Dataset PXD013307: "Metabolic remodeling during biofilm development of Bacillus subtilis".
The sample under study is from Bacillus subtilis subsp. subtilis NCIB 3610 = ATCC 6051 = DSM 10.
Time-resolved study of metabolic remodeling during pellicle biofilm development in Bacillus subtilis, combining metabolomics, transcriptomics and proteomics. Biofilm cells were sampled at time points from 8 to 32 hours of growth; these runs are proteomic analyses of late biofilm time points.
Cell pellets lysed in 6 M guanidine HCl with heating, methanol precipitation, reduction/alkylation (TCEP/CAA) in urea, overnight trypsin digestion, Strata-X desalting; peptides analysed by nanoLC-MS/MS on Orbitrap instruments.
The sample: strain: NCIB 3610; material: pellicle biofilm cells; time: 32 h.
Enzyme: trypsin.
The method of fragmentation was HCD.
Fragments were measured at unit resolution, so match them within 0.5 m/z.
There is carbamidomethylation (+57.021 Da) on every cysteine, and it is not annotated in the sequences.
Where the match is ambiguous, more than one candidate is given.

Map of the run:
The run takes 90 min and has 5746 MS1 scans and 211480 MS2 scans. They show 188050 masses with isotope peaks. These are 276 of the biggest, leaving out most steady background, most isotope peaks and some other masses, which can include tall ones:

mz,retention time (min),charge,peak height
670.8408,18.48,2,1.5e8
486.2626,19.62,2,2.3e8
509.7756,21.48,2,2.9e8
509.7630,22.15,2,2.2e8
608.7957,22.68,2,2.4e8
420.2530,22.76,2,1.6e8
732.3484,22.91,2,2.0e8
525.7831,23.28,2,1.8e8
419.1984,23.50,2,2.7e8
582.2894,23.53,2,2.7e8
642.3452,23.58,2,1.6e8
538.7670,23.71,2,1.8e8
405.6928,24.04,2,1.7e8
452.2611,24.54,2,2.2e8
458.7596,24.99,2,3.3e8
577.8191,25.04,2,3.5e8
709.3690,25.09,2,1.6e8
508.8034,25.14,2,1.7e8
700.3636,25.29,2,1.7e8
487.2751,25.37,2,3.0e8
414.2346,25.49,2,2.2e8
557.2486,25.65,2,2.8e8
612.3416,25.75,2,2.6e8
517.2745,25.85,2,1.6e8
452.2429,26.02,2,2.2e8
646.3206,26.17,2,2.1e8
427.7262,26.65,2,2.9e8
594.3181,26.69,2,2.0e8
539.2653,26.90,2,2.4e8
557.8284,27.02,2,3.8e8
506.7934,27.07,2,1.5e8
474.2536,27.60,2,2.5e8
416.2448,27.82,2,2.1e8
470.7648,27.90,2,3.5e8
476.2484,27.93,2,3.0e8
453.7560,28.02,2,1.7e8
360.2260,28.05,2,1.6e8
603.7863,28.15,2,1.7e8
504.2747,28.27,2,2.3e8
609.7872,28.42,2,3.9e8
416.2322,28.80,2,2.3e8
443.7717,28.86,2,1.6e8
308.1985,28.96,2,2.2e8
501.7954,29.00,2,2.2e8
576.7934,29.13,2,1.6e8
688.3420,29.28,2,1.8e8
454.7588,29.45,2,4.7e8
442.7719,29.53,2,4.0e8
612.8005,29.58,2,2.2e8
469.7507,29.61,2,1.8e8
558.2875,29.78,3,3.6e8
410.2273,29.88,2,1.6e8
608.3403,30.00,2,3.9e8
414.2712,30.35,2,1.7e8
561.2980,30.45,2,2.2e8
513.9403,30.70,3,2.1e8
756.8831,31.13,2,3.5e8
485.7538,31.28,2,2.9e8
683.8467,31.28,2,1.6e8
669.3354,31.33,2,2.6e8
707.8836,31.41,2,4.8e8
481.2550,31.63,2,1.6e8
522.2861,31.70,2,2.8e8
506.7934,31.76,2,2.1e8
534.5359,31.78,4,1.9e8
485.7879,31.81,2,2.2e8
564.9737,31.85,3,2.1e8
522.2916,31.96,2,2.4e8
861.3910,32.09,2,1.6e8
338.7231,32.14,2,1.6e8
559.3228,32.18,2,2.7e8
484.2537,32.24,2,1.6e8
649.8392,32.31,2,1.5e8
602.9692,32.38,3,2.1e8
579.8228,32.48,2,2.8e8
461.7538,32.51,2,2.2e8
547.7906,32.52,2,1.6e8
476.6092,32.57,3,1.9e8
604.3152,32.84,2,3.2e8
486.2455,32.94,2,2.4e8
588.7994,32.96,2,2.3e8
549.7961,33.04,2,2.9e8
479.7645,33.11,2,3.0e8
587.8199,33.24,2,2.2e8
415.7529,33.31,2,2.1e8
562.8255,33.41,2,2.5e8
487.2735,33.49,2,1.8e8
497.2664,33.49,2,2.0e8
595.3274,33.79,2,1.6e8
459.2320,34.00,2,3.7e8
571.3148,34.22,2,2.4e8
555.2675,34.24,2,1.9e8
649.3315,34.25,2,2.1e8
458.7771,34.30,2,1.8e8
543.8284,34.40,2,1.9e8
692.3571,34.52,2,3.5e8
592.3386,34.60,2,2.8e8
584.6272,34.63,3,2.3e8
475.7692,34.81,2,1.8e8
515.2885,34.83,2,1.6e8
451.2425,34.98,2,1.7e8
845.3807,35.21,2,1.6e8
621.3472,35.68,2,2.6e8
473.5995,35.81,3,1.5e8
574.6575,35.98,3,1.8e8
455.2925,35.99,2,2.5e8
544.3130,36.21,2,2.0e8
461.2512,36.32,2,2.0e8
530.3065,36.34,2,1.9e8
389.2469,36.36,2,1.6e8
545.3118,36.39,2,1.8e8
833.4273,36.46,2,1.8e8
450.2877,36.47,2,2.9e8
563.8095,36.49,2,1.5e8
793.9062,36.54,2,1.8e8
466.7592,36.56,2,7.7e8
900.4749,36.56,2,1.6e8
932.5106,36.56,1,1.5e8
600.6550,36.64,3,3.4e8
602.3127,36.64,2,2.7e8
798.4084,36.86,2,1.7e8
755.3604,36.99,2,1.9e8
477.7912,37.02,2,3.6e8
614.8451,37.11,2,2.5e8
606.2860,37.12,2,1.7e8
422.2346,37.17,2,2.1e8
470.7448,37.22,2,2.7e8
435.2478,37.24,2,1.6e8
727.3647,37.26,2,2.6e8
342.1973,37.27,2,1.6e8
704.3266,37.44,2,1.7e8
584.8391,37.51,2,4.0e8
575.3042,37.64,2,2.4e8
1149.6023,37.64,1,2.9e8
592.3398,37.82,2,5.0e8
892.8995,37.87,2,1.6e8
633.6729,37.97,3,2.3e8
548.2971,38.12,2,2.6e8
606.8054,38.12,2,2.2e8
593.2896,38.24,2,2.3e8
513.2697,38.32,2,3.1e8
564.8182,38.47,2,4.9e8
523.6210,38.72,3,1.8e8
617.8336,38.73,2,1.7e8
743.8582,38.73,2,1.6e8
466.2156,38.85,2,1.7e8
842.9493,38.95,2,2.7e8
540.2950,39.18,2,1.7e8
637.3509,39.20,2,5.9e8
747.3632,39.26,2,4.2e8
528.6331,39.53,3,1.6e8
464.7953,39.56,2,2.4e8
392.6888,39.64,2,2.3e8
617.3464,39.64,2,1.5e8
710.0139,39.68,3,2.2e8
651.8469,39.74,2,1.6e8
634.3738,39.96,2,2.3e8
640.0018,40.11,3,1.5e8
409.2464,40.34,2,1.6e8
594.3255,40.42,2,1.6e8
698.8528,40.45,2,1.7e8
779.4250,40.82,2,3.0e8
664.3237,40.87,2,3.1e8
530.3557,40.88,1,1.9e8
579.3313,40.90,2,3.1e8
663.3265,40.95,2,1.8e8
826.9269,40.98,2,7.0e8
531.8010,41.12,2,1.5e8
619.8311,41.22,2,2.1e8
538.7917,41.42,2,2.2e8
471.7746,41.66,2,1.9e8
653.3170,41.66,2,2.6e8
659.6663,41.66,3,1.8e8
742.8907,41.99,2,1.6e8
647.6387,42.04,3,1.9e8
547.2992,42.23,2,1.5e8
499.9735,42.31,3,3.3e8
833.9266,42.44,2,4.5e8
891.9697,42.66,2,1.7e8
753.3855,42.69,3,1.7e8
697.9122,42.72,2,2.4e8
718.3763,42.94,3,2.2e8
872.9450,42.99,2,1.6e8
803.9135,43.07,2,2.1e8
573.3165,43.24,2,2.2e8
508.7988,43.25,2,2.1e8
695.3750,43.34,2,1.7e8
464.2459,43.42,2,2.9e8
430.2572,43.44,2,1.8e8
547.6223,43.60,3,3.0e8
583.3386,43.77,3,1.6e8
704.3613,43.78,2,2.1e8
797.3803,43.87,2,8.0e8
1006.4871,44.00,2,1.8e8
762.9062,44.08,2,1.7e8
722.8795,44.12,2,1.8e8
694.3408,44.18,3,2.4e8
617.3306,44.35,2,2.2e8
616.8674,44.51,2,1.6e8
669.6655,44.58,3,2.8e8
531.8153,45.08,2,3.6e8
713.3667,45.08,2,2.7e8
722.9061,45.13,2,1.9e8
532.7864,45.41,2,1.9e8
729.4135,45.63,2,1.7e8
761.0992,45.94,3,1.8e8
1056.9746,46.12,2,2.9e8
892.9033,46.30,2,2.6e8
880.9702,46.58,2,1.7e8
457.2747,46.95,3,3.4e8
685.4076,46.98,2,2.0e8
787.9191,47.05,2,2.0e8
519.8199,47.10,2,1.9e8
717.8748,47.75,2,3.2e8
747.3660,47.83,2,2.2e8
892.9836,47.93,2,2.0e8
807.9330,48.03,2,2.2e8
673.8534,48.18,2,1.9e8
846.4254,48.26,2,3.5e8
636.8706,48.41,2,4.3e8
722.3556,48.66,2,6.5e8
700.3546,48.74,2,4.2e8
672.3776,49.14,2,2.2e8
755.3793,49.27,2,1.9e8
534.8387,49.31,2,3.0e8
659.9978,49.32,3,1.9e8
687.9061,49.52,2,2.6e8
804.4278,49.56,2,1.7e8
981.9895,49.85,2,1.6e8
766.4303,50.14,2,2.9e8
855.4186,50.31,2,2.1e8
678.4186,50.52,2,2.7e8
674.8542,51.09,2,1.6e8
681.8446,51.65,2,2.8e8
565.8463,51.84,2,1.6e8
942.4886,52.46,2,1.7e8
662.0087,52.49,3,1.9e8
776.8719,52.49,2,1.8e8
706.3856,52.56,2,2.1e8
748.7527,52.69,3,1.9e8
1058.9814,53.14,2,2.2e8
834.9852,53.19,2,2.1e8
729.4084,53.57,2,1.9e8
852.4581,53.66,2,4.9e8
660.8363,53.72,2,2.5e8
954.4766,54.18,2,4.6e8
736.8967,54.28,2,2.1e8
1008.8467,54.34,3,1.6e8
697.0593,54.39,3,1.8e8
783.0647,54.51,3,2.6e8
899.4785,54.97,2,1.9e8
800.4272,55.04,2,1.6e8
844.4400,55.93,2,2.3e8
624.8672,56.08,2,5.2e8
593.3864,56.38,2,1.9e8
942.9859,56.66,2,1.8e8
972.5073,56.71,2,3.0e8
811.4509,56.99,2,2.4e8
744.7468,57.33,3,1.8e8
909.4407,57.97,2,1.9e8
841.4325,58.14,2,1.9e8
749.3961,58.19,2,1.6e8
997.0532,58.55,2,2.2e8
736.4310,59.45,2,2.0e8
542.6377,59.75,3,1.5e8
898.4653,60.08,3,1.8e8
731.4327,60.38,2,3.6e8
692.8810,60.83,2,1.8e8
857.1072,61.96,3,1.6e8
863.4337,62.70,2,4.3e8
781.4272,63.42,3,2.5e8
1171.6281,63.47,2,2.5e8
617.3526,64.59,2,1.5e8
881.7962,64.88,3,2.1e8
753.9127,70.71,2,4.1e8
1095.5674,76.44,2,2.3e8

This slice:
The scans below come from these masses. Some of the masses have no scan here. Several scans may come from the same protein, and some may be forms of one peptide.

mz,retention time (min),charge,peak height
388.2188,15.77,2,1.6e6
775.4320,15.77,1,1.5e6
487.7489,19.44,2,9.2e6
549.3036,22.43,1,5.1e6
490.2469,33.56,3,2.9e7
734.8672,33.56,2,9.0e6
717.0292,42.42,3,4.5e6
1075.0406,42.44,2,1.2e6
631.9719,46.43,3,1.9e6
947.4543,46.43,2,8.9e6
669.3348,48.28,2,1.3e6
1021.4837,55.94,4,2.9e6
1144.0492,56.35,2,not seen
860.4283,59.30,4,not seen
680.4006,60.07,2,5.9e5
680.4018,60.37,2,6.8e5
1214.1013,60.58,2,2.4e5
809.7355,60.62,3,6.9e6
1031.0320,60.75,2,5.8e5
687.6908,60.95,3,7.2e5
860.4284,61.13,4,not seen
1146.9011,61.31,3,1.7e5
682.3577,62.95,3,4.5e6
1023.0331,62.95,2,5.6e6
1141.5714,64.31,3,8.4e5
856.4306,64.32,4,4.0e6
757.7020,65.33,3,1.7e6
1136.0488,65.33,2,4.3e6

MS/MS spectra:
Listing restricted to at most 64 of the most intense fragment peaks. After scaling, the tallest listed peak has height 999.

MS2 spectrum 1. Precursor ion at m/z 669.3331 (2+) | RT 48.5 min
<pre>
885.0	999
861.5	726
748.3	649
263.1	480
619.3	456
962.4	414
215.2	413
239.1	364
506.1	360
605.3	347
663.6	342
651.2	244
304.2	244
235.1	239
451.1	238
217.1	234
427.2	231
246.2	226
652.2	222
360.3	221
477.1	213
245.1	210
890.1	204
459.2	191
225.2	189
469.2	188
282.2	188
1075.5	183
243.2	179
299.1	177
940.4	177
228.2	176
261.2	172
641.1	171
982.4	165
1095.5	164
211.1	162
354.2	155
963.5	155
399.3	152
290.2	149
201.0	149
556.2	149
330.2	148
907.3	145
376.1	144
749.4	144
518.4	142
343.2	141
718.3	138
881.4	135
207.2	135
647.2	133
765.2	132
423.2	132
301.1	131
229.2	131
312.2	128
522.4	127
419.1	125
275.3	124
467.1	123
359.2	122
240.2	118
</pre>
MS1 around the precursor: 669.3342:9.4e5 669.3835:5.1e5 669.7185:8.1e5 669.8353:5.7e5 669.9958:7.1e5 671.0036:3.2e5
Matched peaks: [(290.2, "y2 +DR"), (419.1, "y3 +E"), (506.1, "y4 +S"), (619.3, "y5 +I"), (748.3, "y6 +E"), (861.5, "y7 +L"), (962.4, "y8 +T"), (1075.5, "y9 +L"), (263.1, "b2 +FD"), (376.1, "b3 +L"), (477.1, "b4 +T"), (245.1, "b2-H2O"), (459.2, "b4-H2O"), (235.1, "a2"), (749.4, "y6 iso1"), (963.5, "y8 iso1")]
Sequence: FDLTLEISEDR
P(correct): 99%
Source protein: Dimodular nonribosomal peptide synthase (dhbF, P45745)

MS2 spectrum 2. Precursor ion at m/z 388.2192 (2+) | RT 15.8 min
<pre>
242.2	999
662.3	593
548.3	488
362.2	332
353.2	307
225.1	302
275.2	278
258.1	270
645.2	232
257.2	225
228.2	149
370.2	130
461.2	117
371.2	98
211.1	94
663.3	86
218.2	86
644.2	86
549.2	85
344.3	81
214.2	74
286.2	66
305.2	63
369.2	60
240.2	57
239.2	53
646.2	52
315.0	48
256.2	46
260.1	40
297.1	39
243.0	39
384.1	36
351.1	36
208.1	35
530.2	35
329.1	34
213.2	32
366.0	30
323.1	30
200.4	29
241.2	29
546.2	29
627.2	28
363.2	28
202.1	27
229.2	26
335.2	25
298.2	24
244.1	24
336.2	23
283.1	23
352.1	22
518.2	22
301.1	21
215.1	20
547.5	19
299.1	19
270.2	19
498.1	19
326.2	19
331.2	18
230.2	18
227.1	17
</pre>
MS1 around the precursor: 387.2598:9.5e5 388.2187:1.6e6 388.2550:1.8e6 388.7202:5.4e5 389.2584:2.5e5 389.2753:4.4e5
Matched peaks: [(218.2, "y2 +AK"), (305.2, "y3 +S"), (362.2, "y4 +G"), (461.2, "y5 +V"), (548.3, "y6 +S"), (662.3, "y7 +N"), (228.2, "b2 +IN"), (344.3, "y4-H2O"), (644.2, "y7-H2O"), (645.2, "y7-NH3"), (211.1, "b2-NH3"), (297.1, "b3-H2O"), (363.2, "y4 iso1"), (549.2, "y6 iso1"), (646.2, "y7-NH3 iso1"), (663.3, "y7 iso1")]
Sequence: INSVGSAK
P(correct): 99%
Source protein: Dimodular nonribosomal peptide synthase (dhbF, P45745)

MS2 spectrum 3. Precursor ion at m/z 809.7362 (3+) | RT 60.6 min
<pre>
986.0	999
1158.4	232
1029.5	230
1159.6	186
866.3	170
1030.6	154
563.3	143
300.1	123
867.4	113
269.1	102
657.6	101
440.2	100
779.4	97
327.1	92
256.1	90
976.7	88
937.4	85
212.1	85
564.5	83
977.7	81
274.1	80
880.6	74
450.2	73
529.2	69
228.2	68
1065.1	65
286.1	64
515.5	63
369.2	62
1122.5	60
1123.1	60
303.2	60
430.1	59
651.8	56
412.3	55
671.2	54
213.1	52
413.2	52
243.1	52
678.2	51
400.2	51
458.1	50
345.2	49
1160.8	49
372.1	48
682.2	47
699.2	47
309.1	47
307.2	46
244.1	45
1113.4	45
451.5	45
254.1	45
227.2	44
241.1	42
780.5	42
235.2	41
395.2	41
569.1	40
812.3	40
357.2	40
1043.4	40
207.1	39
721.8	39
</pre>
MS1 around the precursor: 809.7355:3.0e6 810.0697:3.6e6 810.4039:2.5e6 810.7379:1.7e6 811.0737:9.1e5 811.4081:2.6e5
Matched peaks: [(303.2, "y2 +KR"), (450.2, "y3 +F"), (563.3, "y4 +L"), (678.2, "y5 +D"), (779.4, "y6 +T"), (866.3, "y7 +S"), (1029.5, "y8 +Y"), (1158.4, "y9 +E"), (937.4, "y16(2+)"), (657.6, "y17(3+) +P"), (300.1, "b3 +LAD"), (357.2, "b4 +G"), (458.1, "b5 +T"), (1043.4, "b11"), (286.1, "y2-NH3"), (440.2, "b5-H2O"), (430.1, "a5"), (780.5, "y6 iso1"), (867.4, "y7 iso1"), (1030.6, "y8 iso1"), (1159.6, "y9 iso1")]
Sequence: LADGTPNGMEGLLEYSTDLFKR
P(correct): 99%
Source protein: Dimodular nonribosomal peptide synthase (dhbF, P45745)

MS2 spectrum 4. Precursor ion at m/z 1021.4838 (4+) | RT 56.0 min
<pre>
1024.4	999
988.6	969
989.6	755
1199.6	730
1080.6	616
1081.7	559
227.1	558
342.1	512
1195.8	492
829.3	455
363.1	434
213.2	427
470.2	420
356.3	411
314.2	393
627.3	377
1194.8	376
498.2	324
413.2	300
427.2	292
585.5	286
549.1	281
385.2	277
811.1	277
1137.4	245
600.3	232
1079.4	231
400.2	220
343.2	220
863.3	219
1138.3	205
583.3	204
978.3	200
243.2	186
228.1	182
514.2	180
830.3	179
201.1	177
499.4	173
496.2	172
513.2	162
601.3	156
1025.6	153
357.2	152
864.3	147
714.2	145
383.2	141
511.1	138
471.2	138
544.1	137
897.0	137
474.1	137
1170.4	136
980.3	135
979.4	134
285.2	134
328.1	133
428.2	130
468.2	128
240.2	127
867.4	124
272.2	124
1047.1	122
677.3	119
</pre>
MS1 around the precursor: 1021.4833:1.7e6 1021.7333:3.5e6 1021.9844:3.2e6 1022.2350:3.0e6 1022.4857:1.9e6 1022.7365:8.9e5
Matched peaks: [(363.1, "y3 +SEK"), (549.1, "y5 +SV"), (677.3, "y6 +Q"), (863.3, "y7 +W"), (978.3, "y8 +D"), (1079.4, "y9 +T"), (988.6, "y17(2+)"), (1024.4, "y18(2+) +A"), (1080.6, "y19(2+) +L"), (1194.8, "y21(2+) +DI"), (227.1, "b2 +LL"), (356.3, "b3 +E"), (427.2, "b4 +A"), (498.2, "b5 +A"), (627.3, "b6 +E"), (714.2, "b7 +S"), (829.3, "b8 +D"), (1170.4, "b11 +PDE"), (328.1, "a3"), (830.3, "b8 iso1"), (864.3, "y7 iso1"), (979.4, "y8 iso1")]
Sequence: LLEAAESDPDEQIGNLDILAPEEHSSMVTDWQSVSEK
P(correct): 99%
Source protein: Dimodular nonribosomal peptide synthase (dhbF, P45745)

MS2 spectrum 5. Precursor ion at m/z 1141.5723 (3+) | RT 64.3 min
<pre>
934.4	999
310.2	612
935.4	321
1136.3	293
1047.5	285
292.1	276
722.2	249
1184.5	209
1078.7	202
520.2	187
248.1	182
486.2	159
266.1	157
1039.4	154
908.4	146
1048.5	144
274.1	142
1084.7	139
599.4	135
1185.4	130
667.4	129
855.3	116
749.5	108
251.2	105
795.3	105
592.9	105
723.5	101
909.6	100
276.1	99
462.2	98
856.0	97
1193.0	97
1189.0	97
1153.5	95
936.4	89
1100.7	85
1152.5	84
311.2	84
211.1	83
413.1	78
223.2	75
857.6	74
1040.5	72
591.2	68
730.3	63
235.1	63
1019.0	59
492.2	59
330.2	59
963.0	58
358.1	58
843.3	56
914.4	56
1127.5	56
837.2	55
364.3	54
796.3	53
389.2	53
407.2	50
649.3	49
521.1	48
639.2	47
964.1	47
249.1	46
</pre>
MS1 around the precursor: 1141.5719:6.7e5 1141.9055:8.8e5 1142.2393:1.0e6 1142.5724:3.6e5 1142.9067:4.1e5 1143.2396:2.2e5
Matched peaks: [(462.2, "y4"), (591.2, "y5 +E"), (722.2, "y6 +M"), (837.2, "y7 +D"), (934.4, "y8 +P"), (1047.5, "y9 +L"), (1184.5, "y10 +H"), (592.9, "y10(2+)"), (749.5, "y13(2+) +AEL"), (855.3, "y15(2+) +PD"), (963.0, "y17(2+) +NT"), (1100.7, "y19(2+) +FQ"), (1136.3, "y20(2+) +A"), (1193.0, "y21(2+) +L"), (310.2, "b3 +ATH"), (407.2, "b4 +P"), (520.2, "b5 +L"), (667.4, "b6 +F"), (908.4, "b8 +QI"), (1039.4, "b9 +M"), (1152.5, "b10 +L"), (857.6, "b15(2+)"), (1189.0, "b21(2+)"), (358.1, "y3-NH3"), (292.1, "b3-H2O"), (795.3, "b7 or y21(3+)"), (521.1, "b5 iso1"), (909.6, "b8 iso1"), (935.4, "y8 iso1"), (1040.5, "b9 iso1"), (1048.5, "y9 iso1"), (1185.4, "y10 iso1")]
Sequence: ATHPLFQIMLAFQNTPDAELHLPDMESSLR
P(correct): 99%
Source protein: Dimodular nonribosomal peptide synthase (dhbF, P45745)

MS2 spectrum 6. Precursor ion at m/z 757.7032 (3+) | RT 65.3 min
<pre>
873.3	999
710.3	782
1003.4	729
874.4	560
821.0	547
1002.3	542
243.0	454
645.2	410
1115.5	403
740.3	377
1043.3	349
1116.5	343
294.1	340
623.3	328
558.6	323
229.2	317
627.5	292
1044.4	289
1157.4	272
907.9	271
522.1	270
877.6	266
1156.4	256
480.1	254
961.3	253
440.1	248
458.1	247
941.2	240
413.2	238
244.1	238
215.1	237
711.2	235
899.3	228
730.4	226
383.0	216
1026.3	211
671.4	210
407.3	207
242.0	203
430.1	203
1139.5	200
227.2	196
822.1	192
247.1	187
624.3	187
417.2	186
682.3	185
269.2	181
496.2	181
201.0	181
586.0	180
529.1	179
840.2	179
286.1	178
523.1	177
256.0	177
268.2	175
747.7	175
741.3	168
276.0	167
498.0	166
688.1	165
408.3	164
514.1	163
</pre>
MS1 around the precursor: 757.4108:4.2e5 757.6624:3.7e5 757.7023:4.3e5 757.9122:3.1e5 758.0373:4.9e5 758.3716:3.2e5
Relative to scan 3, this peptide measures about 156.10 Da lighter. Recurring here: that scan's b5 and b11. Shifted by that mass: that scan's y3 to 294.1 (y2 here), y4 to 407.3 (y3 here), y6 to 623.3 (y5 here), y7 to 710.3 (y6 here), y8 to 873.3 (y7 here).
Matched peaks: [(294.1, "y2 +FK"), (407.3, "y3 +L"), (623.3, "y5 +TD"), (710.3, "y6 +S"), (873.3, "y7 +Y"), (1002.3, "y8 +E"), (1115.5, "y9 +L"), (458.1, "b5"), (1043.3, "b11"), (1156.4, "b12 +L"), (276.0, "y2-H2O"), (440.1, "b5-H2O"), (840.2, "b9-NH3"), (522.1, "y4 or b11(2+)"), (711.2, "y6 iso1"), (874.4, "y7 iso1"), (1044.4, "b11 iso1"), (1116.5, "y9 iso1")]
Sequence: LADGTPNGMEGLLEYSTDLFK
P(correct): 99%
Source protein: Dimodular nonribosomal peptide synthase (dhbF, P45745)

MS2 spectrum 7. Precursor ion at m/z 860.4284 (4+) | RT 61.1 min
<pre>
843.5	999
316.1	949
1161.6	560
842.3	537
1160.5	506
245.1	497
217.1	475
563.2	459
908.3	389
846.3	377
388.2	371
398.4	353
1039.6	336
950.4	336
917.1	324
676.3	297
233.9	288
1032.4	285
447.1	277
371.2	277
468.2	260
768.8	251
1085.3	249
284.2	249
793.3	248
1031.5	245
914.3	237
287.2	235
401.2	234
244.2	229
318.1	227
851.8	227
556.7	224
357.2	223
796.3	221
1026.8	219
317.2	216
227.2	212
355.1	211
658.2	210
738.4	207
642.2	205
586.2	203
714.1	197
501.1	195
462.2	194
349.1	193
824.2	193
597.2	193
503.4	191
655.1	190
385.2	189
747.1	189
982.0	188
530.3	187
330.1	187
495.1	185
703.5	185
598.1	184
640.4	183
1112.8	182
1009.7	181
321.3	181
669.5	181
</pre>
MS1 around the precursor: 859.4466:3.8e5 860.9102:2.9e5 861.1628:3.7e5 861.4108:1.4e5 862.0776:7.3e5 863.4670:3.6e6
Relative to scan 5, this peptide measures about 15.99 Da heavier. Shared peaks include scan 5's b8, b9 and y4. Shifted by that mass: that scan's y6 to 738.4, y8 to 950.4.
Matched peaks: [(462.2, "y4"), (738.4, "y6 +M[+15.9949]E"), (950.4, "y8 +PD"), (914.3, "y16(2+)"), (398.4, "b7(2+)"), (908.3, "b8 +I"), (1039.6, "b9 +M"), (357.2, "y3-H2O")]
Sequence: ATHPLFQIMLAFQNTPDAELHLPDM[+15.9949]ESSLR
P(correct): 90%
Source protein: Dimodular nonribosomal peptide synthase (dhbF, P45745)

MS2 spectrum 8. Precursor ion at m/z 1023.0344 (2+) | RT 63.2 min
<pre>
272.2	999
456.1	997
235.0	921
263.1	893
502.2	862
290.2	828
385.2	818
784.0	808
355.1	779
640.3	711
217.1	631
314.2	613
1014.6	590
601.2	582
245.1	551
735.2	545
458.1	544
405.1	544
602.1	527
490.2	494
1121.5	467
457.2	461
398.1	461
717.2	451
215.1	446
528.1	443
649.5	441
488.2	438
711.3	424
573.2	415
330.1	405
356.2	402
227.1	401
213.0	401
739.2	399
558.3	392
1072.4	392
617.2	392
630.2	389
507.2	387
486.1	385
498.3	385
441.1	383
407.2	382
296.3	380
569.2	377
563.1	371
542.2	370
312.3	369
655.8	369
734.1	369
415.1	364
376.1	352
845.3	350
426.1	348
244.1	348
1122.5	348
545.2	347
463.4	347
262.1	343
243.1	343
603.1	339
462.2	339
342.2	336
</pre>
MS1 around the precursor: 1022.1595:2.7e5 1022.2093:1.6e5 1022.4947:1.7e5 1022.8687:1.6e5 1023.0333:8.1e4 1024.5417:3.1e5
Matched peaks: [(272.2, "y2 +PR"), (385.2, "y3 +L"), (640.3, "y6 +ALA"), (649.5, "y12(2+)"), (263.1, "b2 +MM"), (376.1, "b3 +I")]
Sequence: MMISEGVGPEQFVALALPR
P(correct): 99%
Source protein: Dimodular nonribosomal peptide synthase (dhbF, P45745)

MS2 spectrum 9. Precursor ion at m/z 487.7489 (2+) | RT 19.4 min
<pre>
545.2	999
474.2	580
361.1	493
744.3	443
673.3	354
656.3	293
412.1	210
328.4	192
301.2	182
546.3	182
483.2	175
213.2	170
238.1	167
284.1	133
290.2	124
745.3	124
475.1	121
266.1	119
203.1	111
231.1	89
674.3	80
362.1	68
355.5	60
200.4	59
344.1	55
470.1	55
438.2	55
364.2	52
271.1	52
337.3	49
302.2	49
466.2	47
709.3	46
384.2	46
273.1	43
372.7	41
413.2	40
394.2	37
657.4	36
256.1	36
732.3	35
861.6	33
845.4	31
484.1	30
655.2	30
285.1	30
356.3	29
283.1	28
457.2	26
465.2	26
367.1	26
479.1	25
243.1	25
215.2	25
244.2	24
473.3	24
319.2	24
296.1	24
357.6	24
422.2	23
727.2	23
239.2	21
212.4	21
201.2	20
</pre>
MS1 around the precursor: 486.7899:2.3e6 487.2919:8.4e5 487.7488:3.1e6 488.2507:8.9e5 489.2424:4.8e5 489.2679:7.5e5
Matched peaks: [(290.2, "y2 +DR"), (361.1, "y3 +A"), (474.2, "y4 +L"), (238.1, "y4(2+)"), (545.2, "y5 +A"), (673.3, "y6 +Q"), (744.3, "y7 +A"), (845.4, "y8 +T"), (231.1, "b2 +ET"), (344.1, "y3-NH3"), (457.2, "y4-NH3"), (655.2, "y6-H2O"), (656.3, "y6-NH3"), (284.1, "b3-H2O"), (412.1, "b4-H2O"), (483.2, "b5-H2O"), (203.1, "a2"), (362.1, "y3 iso1"), (475.1, "y4 iso1"), (546.3, "y5 iso1"), (674.3, "y6 iso1"), (745.3, "y7 iso1")]
Sequence: ETAQALADR
P(correct): 99%
Source protein: Dimodular nonribosomal peptide synthase (dhbF, P45745)

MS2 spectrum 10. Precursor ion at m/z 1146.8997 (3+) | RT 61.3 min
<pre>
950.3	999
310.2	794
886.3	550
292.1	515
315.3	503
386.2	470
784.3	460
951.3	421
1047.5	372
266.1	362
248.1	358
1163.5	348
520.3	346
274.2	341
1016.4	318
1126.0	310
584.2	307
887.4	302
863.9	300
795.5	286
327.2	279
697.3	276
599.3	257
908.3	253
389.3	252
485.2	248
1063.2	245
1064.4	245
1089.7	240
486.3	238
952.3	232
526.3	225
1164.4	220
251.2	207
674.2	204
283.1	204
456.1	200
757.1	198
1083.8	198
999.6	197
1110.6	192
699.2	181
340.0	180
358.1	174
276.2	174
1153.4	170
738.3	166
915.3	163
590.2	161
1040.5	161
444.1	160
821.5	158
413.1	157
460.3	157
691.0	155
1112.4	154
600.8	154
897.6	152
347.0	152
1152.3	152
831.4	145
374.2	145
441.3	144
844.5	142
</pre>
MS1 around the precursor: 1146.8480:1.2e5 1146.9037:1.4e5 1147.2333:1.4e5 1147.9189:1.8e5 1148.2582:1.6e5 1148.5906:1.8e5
Relative to scan 5, the neutral mass is about 15.98 Da heavier. Shared peaks include that scan's b3 and b5. Shifted by that mass, divided by the ion's charge: scan 5's y6 to 738.3, y8 to 950.3, y10(2+) to 600.8.
Matched peaks: [(738.3, "y6"), (950.3, "y8 +PD"), (600.8, "y10(2+) +HL"), (863.9, "y15(2+)"), (1089.7, "y28(3+)"), (310.2, "b3 +ATH"), (520.3, "b5 +PL"), (795.5, "b7 +FQ"), (292.1, "b3-H2O"), (389.3, "b4-H2O or b7-H2O(2+)"), (951.3, "y8 iso1")]
Sequence: ATHPLFQIMLAFQNTPDAELHLPDM[+15.9949]ESSLR
P(correct): 90%
Source protein: Dimodular nonribosomal peptide synthase (dhbF, P45745)

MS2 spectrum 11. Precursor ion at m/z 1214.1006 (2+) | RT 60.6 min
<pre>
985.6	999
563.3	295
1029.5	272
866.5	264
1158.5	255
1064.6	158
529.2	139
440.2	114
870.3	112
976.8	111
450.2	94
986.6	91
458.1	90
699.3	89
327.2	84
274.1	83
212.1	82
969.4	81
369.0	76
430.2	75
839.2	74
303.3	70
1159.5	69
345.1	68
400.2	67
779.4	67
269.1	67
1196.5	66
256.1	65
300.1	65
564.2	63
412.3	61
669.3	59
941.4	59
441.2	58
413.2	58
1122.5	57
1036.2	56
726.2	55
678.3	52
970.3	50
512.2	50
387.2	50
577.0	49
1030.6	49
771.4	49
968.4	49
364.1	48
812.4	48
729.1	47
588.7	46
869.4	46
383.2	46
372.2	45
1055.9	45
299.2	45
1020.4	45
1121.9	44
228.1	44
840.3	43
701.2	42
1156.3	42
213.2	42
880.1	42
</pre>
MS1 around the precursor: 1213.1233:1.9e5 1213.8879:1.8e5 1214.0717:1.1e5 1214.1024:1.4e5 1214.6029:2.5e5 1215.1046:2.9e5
Same neutral mass as scan 3, in a different charge state and at about the same time. Recurring here: scan 3's y2, y3, y4, y5, y6, y7, y8 and y9.
Matched peaks: [(303.3, "y2 +KR"), (450.2, "y3 +F"), (563.3, "y4 +L"), (678.3, "y5 +D"), (779.4, "y6 +T"), (866.5, "y7 +S"), (1029.5, "y8 +Y"), (1158.5, "y9 +E"), (880.1, "y15(2+)"), (985.6, "y17(2+) +PN"), (1064.6, "y19(2+) +GT"), (300.1, "b3 +LAD"), (458.1, "b5 +GT"), (669.3, "b7 +PN"), (726.2, "b8 +G"), (440.2, "b5-H2O"), (839.2, "b9-H2O"), (968.4, "b10-H2O"), (969.4, "b10-NH3"), (430.2, "a5"), (564.2, "y4 iso1"), (970.3, "b10-NH3 iso1"), (1030.6, "y8 iso1"), (1159.5, "y9 iso1")]
Sequence: LADGTPNGMEGLLEYSTDLFKR
P(correct): 99%
Source protein: Dimodular nonribosomal peptide synthase (dhbF, P45745)

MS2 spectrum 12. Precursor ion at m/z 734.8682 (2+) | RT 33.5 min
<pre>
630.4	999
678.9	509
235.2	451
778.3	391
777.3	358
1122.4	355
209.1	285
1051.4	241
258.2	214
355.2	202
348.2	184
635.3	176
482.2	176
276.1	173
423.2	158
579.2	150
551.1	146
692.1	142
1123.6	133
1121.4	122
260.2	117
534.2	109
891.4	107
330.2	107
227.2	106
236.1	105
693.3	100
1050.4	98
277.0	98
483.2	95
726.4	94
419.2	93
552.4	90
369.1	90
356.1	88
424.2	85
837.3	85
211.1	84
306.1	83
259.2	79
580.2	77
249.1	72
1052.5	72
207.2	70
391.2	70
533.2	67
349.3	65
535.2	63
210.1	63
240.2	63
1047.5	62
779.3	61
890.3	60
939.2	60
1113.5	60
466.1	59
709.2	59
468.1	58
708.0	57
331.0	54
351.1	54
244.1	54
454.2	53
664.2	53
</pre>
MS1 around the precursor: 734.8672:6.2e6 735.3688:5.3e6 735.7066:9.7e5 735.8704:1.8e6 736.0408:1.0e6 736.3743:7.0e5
Matched peaks: [(276.1, "y2 +EK"), (423.2, "y3 +F"), (551.1, "y4 +Q"), (777.3, "y6 +PE"), (1050.4, "y8 +CL"), (1121.4, "y9 +A"), (211.1, "b2 +IP"), (348.2, "b3 +H"), (419.2, "b4 +A"), (579.2, "b5 +C"), (692.1, "b6 +L"), (258.2, "y2-H2O"), (533.2, "y4-H2O"), (534.2, "y4-NH3"), (330.2, "b3-H2O"), (391.2, "a4"), (664.2, "a6"), (580.2, "b5 iso1")]
Sequence: IPHACLPEQFEK
P(correct): 99%
Source protein: Dimodular nonribosomal peptide synthase (dhbF, P45745)

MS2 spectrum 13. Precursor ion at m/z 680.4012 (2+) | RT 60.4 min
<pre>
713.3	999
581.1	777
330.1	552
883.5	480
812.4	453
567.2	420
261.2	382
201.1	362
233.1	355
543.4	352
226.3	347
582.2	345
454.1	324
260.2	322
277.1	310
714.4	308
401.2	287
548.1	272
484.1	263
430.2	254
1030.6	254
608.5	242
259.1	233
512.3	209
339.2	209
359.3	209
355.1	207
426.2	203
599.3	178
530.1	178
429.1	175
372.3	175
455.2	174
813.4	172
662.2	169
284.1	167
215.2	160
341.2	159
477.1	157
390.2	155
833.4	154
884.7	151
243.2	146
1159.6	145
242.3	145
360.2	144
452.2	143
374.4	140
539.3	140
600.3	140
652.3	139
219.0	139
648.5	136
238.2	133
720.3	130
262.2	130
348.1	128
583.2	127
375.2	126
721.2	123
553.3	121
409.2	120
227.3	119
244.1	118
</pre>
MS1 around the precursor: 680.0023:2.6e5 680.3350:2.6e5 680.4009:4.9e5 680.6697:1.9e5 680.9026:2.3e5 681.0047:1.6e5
Matched peaks: [(260.2, "y2 +LK"), (359.3, "y3 +V"), (430.2, "y4 +A"), (543.4, "y5 +L"), (713.3, "y7 +GL"), (812.4, "y8 +V"), (883.5, "y9 +A"), (1030.6, "y10 +M[+15.9949]"), (1159.6, "y11 +E"), (201.1, "b2 +SL"), (330.1, "b3 +E"), (477.1, "b4 +M[+15.9949]"), (548.1, "b5 +A"), (243.2, "y2-NH3"), (341.2, "y3-H2O"), (530.1, "b5-H2O"), (714.4, "y7 iso1"), (813.4, "y8 iso1"), (884.7, "y9 iso1")]
Sequence: SLEM[+15.9949]AVGLLAVLK
P(correct): 99%
Source protein: Dimodular nonribosomal peptide synthase (dhbF, P45745)

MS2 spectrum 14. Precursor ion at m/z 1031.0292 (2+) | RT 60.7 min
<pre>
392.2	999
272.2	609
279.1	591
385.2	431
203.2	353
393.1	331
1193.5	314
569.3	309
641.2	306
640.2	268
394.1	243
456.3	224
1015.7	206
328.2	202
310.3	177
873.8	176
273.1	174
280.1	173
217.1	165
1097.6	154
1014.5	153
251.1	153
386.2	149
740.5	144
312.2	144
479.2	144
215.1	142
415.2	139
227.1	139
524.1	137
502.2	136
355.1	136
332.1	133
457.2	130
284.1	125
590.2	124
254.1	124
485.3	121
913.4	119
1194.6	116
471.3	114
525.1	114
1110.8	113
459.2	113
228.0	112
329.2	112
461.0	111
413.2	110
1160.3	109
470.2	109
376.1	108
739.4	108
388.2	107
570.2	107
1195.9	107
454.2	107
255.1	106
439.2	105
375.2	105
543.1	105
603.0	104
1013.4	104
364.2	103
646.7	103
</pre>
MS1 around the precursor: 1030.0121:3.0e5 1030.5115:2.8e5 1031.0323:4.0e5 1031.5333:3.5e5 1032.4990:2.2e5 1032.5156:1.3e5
Against scan 8, this peptide measures about 15.99 Da heavier. The peaks in common include that scan's y2, y3 and y6. Shifted by that mass: that scan's b2 to 279.1, b3 to 392.2.
Matched peaks: [(272.2, "y2 +PR"), (385.2, "y3 +L"), (456.3, "y4 +A"), (569.3, "y5 +L"), (640.2, "y6 +A"), (739.4, "y7 +V"), (1014.5, "y9 +QF"), (279.1, "b2 +M[+15.9949]M"), (392.2, "b3 +I"), (479.2, "b4 +S"), (254.1, "y2-H2O"), (439.2, "y4-NH3"), (590.2, "b5-H2O"), (251.1, "a2"), (364.2, "a3"), (386.2, "y3 iso1"), (393.1, "b3 iso1"), (570.2, "y5 iso1")]
Sequence: M[+15.9949]MISEGVGPEQFVALALPR
P(correct): 55%
Not ruled out: MM[+15.9949]ISEGVGPEQFVALALPR [40%]
Source protein: Dimodular nonribosomal peptide synthase (dhbF, P45745)

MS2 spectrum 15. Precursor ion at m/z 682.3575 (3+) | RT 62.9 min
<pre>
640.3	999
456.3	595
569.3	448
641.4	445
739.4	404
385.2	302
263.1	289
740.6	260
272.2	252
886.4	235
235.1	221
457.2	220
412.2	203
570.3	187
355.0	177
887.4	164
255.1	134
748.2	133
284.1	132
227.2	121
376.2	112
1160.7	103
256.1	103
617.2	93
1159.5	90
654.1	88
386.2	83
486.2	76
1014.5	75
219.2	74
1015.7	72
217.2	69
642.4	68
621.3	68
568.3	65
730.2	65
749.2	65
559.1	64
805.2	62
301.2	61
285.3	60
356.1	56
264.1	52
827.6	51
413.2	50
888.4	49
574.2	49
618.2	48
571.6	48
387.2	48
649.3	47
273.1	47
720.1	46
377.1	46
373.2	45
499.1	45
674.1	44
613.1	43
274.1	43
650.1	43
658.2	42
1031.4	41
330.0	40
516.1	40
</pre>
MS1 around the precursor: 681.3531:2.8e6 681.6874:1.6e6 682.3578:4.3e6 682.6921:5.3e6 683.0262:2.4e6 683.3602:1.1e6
Same neutral mass as scan 8, at another charge and at about the same time. Shared peaks include scan 8's b2, b3, y2, y3 and y6.
Matched peaks: [(272.2, "y2 +PR"), (385.2, "y3 +L"), (456.3, "y4 +A"), (569.3, "y5 +L"), (640.3, "y6 +A"), (739.4, "y7 +V"), (886.4, "y8 +F"), (1014.5, "y9 +Q"), (263.1, "b2 +MM"), (376.2, "b3 +I"), (649.3, "b6 +SEG"), (748.2, "b7 +V"), (805.2, "b8 +G"), (1031.4, "b10 +PE"), (1159.5, "b11 +Q"), (654.1, "b12(2+) +F"), (255.1, "y2-NH3"), (574.2, "b5-H2O"), (235.1, "a2"), (386.2, "y3 iso1"), (457.2, "y4 iso1"), (570.3, "y5 iso1"), (641.4, "y6 iso1"), (749.2, "b7 iso1")]
Sequence: MMISEGVGPEQFVALALPR
P(correct): 99%
Source protein: Dimodular nonribosomal peptide synthase (dhbF, P45745)

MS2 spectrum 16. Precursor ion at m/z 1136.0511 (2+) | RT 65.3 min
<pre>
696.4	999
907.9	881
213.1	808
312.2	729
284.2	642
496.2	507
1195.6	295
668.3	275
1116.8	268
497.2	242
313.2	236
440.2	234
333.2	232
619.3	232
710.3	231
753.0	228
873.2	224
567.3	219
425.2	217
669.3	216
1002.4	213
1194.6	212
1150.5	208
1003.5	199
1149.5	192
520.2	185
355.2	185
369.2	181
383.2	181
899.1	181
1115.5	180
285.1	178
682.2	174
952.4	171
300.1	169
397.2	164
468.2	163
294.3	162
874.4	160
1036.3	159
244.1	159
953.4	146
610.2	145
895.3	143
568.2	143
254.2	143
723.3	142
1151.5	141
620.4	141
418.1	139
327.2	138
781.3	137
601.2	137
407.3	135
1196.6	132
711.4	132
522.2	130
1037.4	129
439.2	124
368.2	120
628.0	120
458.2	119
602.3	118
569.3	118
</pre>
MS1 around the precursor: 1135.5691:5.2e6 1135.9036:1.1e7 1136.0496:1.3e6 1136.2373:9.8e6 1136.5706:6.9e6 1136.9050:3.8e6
Same neutral mass as scan 6, at another charge and at about the same time. The peaks in common include scan 6's b5, y2, y3, y6, y7, y8 and y9.
Matched peaks: [(294.3, "y2 +FK"), (407.3, "y3 +L"), (522.2, "y4 +D"), (710.3, "y6 +ST"), (873.2, "y7 +Y"), (1002.4, "y8 +E"), (1115.5, "y9 +L"), (907.9, "y16(2+)"), (300.1, "b3 +LAD"), (458.2, "b5 +GT"), (440.2, "b5-H2O"), (711.4, "y6 iso1"), (874.4, "y7 iso1")]
Sequence: LADGTPNGMEGLLEYSTDLFK
P(correct): 99%
Source protein: Dimodular nonribosomal peptide synthase (dhbF, P45745)

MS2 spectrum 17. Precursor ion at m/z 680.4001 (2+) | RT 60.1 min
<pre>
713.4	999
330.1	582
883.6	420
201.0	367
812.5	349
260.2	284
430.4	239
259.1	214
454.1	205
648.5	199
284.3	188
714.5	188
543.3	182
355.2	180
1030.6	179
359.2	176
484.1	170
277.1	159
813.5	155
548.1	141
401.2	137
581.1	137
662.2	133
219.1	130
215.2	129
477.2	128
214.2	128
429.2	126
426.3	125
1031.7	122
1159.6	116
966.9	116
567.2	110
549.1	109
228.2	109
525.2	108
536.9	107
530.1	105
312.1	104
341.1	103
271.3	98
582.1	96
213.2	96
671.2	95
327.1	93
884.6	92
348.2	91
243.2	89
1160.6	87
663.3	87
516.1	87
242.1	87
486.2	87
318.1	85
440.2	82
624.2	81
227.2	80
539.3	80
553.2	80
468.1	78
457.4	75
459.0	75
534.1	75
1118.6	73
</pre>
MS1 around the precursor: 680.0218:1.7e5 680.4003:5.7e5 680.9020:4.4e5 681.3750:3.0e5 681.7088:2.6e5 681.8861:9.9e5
The same precursor as scan 13 and at about the same time. The peaks in common include scan 13's y3, y4, y5, y7, y8, y9, y10 and y11.
Matched peaks: [(260.2, "y2 +LK"), (359.2, "y3 +V"), (430.4, "y4 +A"), (543.3, "y5 +L"), (713.4, "y7 +GL"), (812.5, "y8 +V"), (883.6, "y9 +A"), (1030.6, "y10 +M[+15.9949]"), (1159.6, "y11 +E"), (201.0, "b2 +SL"), (330.1, "b3 +E"), (477.2, "b4 +M[+15.9949]"), (548.1, "b5 +A"), (242.1, "y2-H2O"), (341.1, "y3-H2O"), (312.1, "b3-H2O"), (530.1, "b5-H2O"), (671.2, "prec-H2O(2+)"), (714.5, "y7 iso1"), (813.5, "y8 iso1"), (884.6, "y9 iso1"), (1031.7, "y10 iso1"), (1160.6, "y11 iso1")]
Sequence: SLEM[+15.9949]AVGLLAVLK
P(correct): 99%
Source protein: Dimodular nonribosomal peptide synthase (dhbF, P45745)

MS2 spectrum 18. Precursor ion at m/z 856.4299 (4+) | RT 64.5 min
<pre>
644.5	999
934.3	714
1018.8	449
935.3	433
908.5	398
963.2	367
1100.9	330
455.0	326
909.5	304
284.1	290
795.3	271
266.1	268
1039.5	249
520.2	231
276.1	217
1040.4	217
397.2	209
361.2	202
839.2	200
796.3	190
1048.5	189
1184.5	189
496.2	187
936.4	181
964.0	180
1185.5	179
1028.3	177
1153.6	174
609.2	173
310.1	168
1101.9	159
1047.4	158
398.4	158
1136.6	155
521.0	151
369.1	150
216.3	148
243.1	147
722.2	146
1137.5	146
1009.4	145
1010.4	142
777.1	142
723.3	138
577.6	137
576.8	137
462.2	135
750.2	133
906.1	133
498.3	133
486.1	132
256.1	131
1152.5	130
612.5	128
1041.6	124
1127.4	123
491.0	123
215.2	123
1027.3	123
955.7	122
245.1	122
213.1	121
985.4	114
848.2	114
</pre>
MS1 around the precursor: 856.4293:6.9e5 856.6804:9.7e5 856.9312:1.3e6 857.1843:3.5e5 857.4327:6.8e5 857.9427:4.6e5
The same neutral mass as scan 5, in a different charge state and at about the same time. Shared peaks include that scan's b9, b10, y4, y6, y8, y9, y10 and y19(2+).
Matched peaks: [(462.2, "y4"), (722.2, "y6 +ME"), (934.3, "y8 +PD"), (1047.4, "y9 +L"), (1184.5, "y10 +H"), (1100.9, "y19(2+)"), (310.1, "b3 +ATH"), (520.2, "b5 +PL"), (795.3, "b7 +FQ"), (908.5, "b8 +I"), (455.0, "b8(2+)"), (1039.5, "b9 +M"), (1152.5, "b10 +L"), (576.8, "b10(2+)"), (612.5, "b11(2+) +A"), (906.1, "b16(2+) or y16(2+)"), (963.2, "y17(2+) or b17(2+)"), (935.3, "y8 iso1")]
Sequence: ATHPLFQIMLAFQNTPDAELHLPDMESSLR
P(correct): 99%
Source protein: Dimodular nonribosomal peptide synthase (dhbF, P45745)

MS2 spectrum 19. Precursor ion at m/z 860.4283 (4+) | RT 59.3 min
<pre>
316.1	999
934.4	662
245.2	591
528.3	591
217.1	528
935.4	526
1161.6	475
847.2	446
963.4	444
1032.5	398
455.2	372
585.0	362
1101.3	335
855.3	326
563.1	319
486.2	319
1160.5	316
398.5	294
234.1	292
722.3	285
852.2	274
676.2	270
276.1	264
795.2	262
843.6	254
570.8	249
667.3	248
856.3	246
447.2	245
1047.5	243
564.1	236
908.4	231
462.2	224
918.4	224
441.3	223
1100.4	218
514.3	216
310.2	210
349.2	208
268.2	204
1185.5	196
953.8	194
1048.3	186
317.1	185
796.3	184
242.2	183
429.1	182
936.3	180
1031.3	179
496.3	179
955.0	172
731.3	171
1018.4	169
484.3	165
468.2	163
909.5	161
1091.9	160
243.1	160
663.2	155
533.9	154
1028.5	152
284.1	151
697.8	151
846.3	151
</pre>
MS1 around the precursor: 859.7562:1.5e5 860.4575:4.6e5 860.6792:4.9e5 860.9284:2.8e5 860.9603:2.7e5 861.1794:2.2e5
The same precursor as scan 7, but 2 min earlier. A modification may sit on another residue here, which would move the fragments between the two sites. Shared peaks include that scan's b7(2+), b8 and y4.
Matched peaks: [(462.2, "y4"), (722.3, "y6 +ME"), (934.4, "y8 +PD"), (1047.5, "y9 +L"), (855.3, "y15(2+)"), (570.8, "y15(3+)"), (963.4, "y17(2+) +NT"), (1100.4, "y19(2+) +FQ"), (310.2, "b3 +ATH"), (667.3, "b6 +PLF"), (795.2, "b7 +Q"), (398.5, "b7(2+)"), (908.4, "b8 +I"), (455.2, "b8(2+)"), (528.3, "b9(2+) +M[+15.9949]"), (585.0, "b10(2+) +L"), (909.5, "b8 iso1"), (1048.3, "y9 iso1")]
Sequence: ATHPLFQIM[+15.9949]LAFQNTPDAELHLPDMESSLR
P(correct): 90%
Source protein: Dimodular nonribosomal peptide synthase (dhbF, P45745)

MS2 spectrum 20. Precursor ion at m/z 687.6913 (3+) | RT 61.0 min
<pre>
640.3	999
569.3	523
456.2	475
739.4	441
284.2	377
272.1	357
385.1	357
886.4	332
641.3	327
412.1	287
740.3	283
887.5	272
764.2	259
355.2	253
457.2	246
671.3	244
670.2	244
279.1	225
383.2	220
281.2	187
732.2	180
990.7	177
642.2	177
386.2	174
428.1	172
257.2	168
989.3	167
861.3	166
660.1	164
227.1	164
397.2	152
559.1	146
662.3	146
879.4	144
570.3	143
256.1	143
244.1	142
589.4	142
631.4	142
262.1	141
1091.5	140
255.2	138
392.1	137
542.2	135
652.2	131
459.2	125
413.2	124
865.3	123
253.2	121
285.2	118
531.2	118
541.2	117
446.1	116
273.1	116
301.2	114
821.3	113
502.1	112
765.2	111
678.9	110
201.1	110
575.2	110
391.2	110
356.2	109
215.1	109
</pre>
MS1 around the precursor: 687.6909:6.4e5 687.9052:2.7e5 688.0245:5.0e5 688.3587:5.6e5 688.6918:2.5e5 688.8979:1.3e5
Compared with scan 8, the neutral mass is about 16.00 Da heavier. Shared peaks include scan 8's y2, y3 and y6. Shifted by that mass: that scan's b2 to 279.1, b3 to 392.1.
Matched peaks: [(272.1, "y2 +PR"), (385.1, "y3 +L"), (456.2, "y4 +A"), (569.3, "y5 +L"), (640.3, "y6 +A"), (739.4, "y7 +V"), (886.4, "y8 +F"), (279.1, "b2 +MM[+15.9949]"), (392.1, "b3 +I"), (764.2, "b7"), (821.3, "b8 +G"), (570.3, "y5 iso1"), (641.3, "y6 iso1"), (765.2, "b7 iso1")]
Sequence: MM[+15.9949]ISEGVGPEQFVALALPR
P(correct): 55%
Not ruled out: M[+15.9949]MISEGVGPEQFVALALPR [40%]
Source protein: Dimodular nonribosomal peptide synthase (dhbF, P45745)

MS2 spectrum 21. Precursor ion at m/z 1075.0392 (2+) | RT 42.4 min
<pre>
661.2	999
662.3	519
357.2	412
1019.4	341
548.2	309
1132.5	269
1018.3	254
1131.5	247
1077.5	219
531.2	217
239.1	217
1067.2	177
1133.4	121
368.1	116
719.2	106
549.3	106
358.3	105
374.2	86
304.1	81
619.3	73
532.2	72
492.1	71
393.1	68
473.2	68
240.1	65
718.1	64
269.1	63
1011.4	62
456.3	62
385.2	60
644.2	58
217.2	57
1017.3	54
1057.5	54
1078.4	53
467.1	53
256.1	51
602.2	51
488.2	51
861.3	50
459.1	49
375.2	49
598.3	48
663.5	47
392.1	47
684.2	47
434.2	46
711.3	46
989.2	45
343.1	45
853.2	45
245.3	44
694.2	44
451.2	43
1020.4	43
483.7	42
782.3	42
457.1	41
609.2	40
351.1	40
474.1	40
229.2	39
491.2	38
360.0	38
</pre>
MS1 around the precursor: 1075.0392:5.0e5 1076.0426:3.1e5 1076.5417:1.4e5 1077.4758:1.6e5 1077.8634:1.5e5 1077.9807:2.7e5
Matched peaks: [(304.1, "y2 +ER"), (451.2, "y3 +F"), (548.2, "y4 +P"), (661.2, "y5 +L"), (1018.3, "y8 +NQD"), (1133.4, "y9 +D"), (684.2, "y11(2+) +AY"), (256.1, "b2 +VR"), (385.2, "b3 +E"), (598.3, "b5 +VN"), (711.3, "b6 +L"), (782.3, "b7 +A"), (1131.5, "b10 +AYD"), (434.2, "y3-NH3"), (531.2, "y4-NH3"), (644.2, "y5-NH3"), (239.1, "b2-NH3"), (368.1, "b3-NH3"), (467.1, "b4-NH3"), (694.2, "b6-NH3"), (357.2, "a3"), (456.3, "a4"), (532.2, "y4-NH3 iso1"), (549.3, "y4 iso1"), (662.3, "y5 iso1")]
Sequence: VREVNLAAYDNQDLPFER
P(correct): 99%
Source protein: Dimodular nonribosomal peptide synthase (dhbF, P45745)

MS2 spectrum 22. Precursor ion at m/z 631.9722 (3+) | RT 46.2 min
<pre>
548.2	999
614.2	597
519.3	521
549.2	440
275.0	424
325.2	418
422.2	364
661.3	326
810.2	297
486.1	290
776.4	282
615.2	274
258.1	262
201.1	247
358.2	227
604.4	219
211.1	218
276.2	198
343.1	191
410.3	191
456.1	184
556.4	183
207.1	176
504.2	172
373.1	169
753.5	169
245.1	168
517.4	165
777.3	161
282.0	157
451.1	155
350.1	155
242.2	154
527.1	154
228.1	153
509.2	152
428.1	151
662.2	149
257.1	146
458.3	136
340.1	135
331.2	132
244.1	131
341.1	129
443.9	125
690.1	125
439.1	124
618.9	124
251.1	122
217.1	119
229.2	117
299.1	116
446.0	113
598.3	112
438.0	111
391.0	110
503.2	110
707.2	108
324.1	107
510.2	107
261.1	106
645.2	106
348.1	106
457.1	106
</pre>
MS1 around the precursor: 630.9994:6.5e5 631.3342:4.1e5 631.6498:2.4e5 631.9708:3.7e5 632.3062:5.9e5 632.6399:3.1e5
Relative to scan 21, the neutral mass is about 255.17 Da lighter. The peaks in common include scan 21's y3, y4 and y5. Moved by the same mass: that scan's b5 to 343.1 (b3 here), b6 to 456.1 (b4 here).
Matched peaks: [(451.1, "y3 +FER"), (548.2, "y4 +P"), (661.3, "y5 +L"), (776.4, "y6 +D"), (343.1, "b3 +EVN"), (456.1, "b4 +L"), (598.3, "b6 +AA"), (509.2, "b5-H2O"), (201.1, "a2"), (439.1, "b4-NH3 or b8(2+)"), (549.2, "y4 iso1"), (662.2, "y5 iso1"), (777.3, "y6 iso1")]
Sequence: EVNLAAYDNQDLPFER
P(correct): 99%
Source protein: Dimodular nonribosomal peptide synthase (dhbF, P45745)

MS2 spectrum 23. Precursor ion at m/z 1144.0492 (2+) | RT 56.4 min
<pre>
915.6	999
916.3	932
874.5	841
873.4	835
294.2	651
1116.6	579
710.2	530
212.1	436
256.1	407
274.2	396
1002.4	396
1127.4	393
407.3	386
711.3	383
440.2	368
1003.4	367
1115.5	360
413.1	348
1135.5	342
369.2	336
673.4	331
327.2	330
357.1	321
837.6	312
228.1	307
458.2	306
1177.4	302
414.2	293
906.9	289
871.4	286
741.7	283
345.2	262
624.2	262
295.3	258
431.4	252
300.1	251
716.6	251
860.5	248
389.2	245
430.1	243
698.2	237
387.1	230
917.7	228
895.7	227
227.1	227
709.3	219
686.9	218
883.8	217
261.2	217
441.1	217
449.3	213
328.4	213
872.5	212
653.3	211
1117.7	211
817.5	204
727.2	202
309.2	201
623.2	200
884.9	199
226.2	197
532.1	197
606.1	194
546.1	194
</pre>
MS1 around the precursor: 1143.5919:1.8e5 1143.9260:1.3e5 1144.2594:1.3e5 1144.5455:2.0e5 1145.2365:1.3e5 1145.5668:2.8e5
Against scan 6, this peptide measures about 16.00 Da heavier. The peaks in common include scan 6's b5, y2, y3, y5, y6, y7 and y9.
Matched peaks: [(294.2, "y2 +FK"), (407.3, "y3 +L"), (623.2, "y5 +TD"), (710.2, "y6 +S"), (873.4, "y7 +Y"), (1115.5, "y9 +LE"), (915.6, "y16(2+)"), (300.1, "b3 +LAD"), (357.1, "b4 +G"), (458.2, "b5 +T"), (389.2, "y3-H2O"), (440.2, "b5-H2O"), (709.3, "b8-NH3"), (430.1, "a5"), (1002.4, "y8 or b10")]
Sequence: LADGTPNGM[+15.9949]EGLLEYSTDLFK
P(correct): 99%
Source protein: Dimodular nonribosomal peptide synthase (dhbF, P45745)

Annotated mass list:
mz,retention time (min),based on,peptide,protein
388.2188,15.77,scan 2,INSVGSAK,dhbF
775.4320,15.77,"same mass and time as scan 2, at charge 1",INSVGSAK,dhbF
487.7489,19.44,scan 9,ETAQALADR,dhbF
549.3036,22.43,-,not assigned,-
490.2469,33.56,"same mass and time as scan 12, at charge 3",IPHACLPEQFEK,dhbF
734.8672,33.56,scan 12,IPHACLPEQFEK,dhbF
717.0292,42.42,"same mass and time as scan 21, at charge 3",VREVNLAAYDNQDLPFER,dhbF
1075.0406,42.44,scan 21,VREVNLAAYDNQDLPFER,dhbF
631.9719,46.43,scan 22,EVNLAAYDNQDLPFER,dhbF
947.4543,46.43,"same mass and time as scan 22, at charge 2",EVNLAAYDNQDLPFER,dhbF
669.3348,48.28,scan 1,FDLTLEISEDR,dhbF
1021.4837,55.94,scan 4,LLEAAESDPDEQIGNLDILAPEEHSSMVTDWQSVSEK,dhbF
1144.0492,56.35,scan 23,LADGTPNGM[+15.9949]EGLLEYSTDLFK,dhbF
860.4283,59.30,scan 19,ATHPLFQIM[+15.9949]LAFQNTPDAELHLPDMESSLR,dhbF
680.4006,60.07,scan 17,SLEM[+15.9949]AVGLLAVLK,dhbF
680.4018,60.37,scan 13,SLEM[+15.9949]AVGLLAVLK,dhbF
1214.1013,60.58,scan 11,LADGTPNGMEGLLEYSTDLFKR,dhbF
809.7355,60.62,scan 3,LADGTPNGMEGLLEYSTDLFKR,dhbF
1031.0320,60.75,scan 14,M[+15.9949]MISEGVGPEQFVALALPR (site uncertain),dhbF
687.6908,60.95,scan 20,MM[+15.9949]ISEGVGPEQFVALALPR (site uncertain),dhbF
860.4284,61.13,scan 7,ATHPLFQIMLAFQNTPDAELHLPDM[+15.9949]ESSLR,dhbF
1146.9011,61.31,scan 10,ATHPLFQIMLAFQNTPDAELHLPDM[+15.9949]ESSLR,dhbF
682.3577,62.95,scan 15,MMISEGVGPEQFVALALPR,dhbF
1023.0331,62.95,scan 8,MMISEGVGPEQFVALALPR,dhbF
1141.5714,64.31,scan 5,ATHPLFQIMLAFQNTPDAELHLPDMESSLR,dhbF
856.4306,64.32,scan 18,ATHPLFQIMLAFQNTPDAELHLPDMESSLR,dhbF
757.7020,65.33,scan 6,LADGTPNGMEGLLEYSTDLFK,dhbF
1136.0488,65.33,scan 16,LADGTPNGMEGLLEYSTDLFK,dhbF

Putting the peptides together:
- Scans 1, 2, 3, 4, 5, 6, 7, 8, 9, 10, 11, 12, 13, 14, 15, 16, 17, 18, 19, 20, 21, 22 and 23: 12 peptides of Dimodular nonribosomal peptide synthase (dhbF, P45745). These scans cover residues 1362-1379, 1391-1470, 1474-1522 and 1555-1586 of its 2378 residues.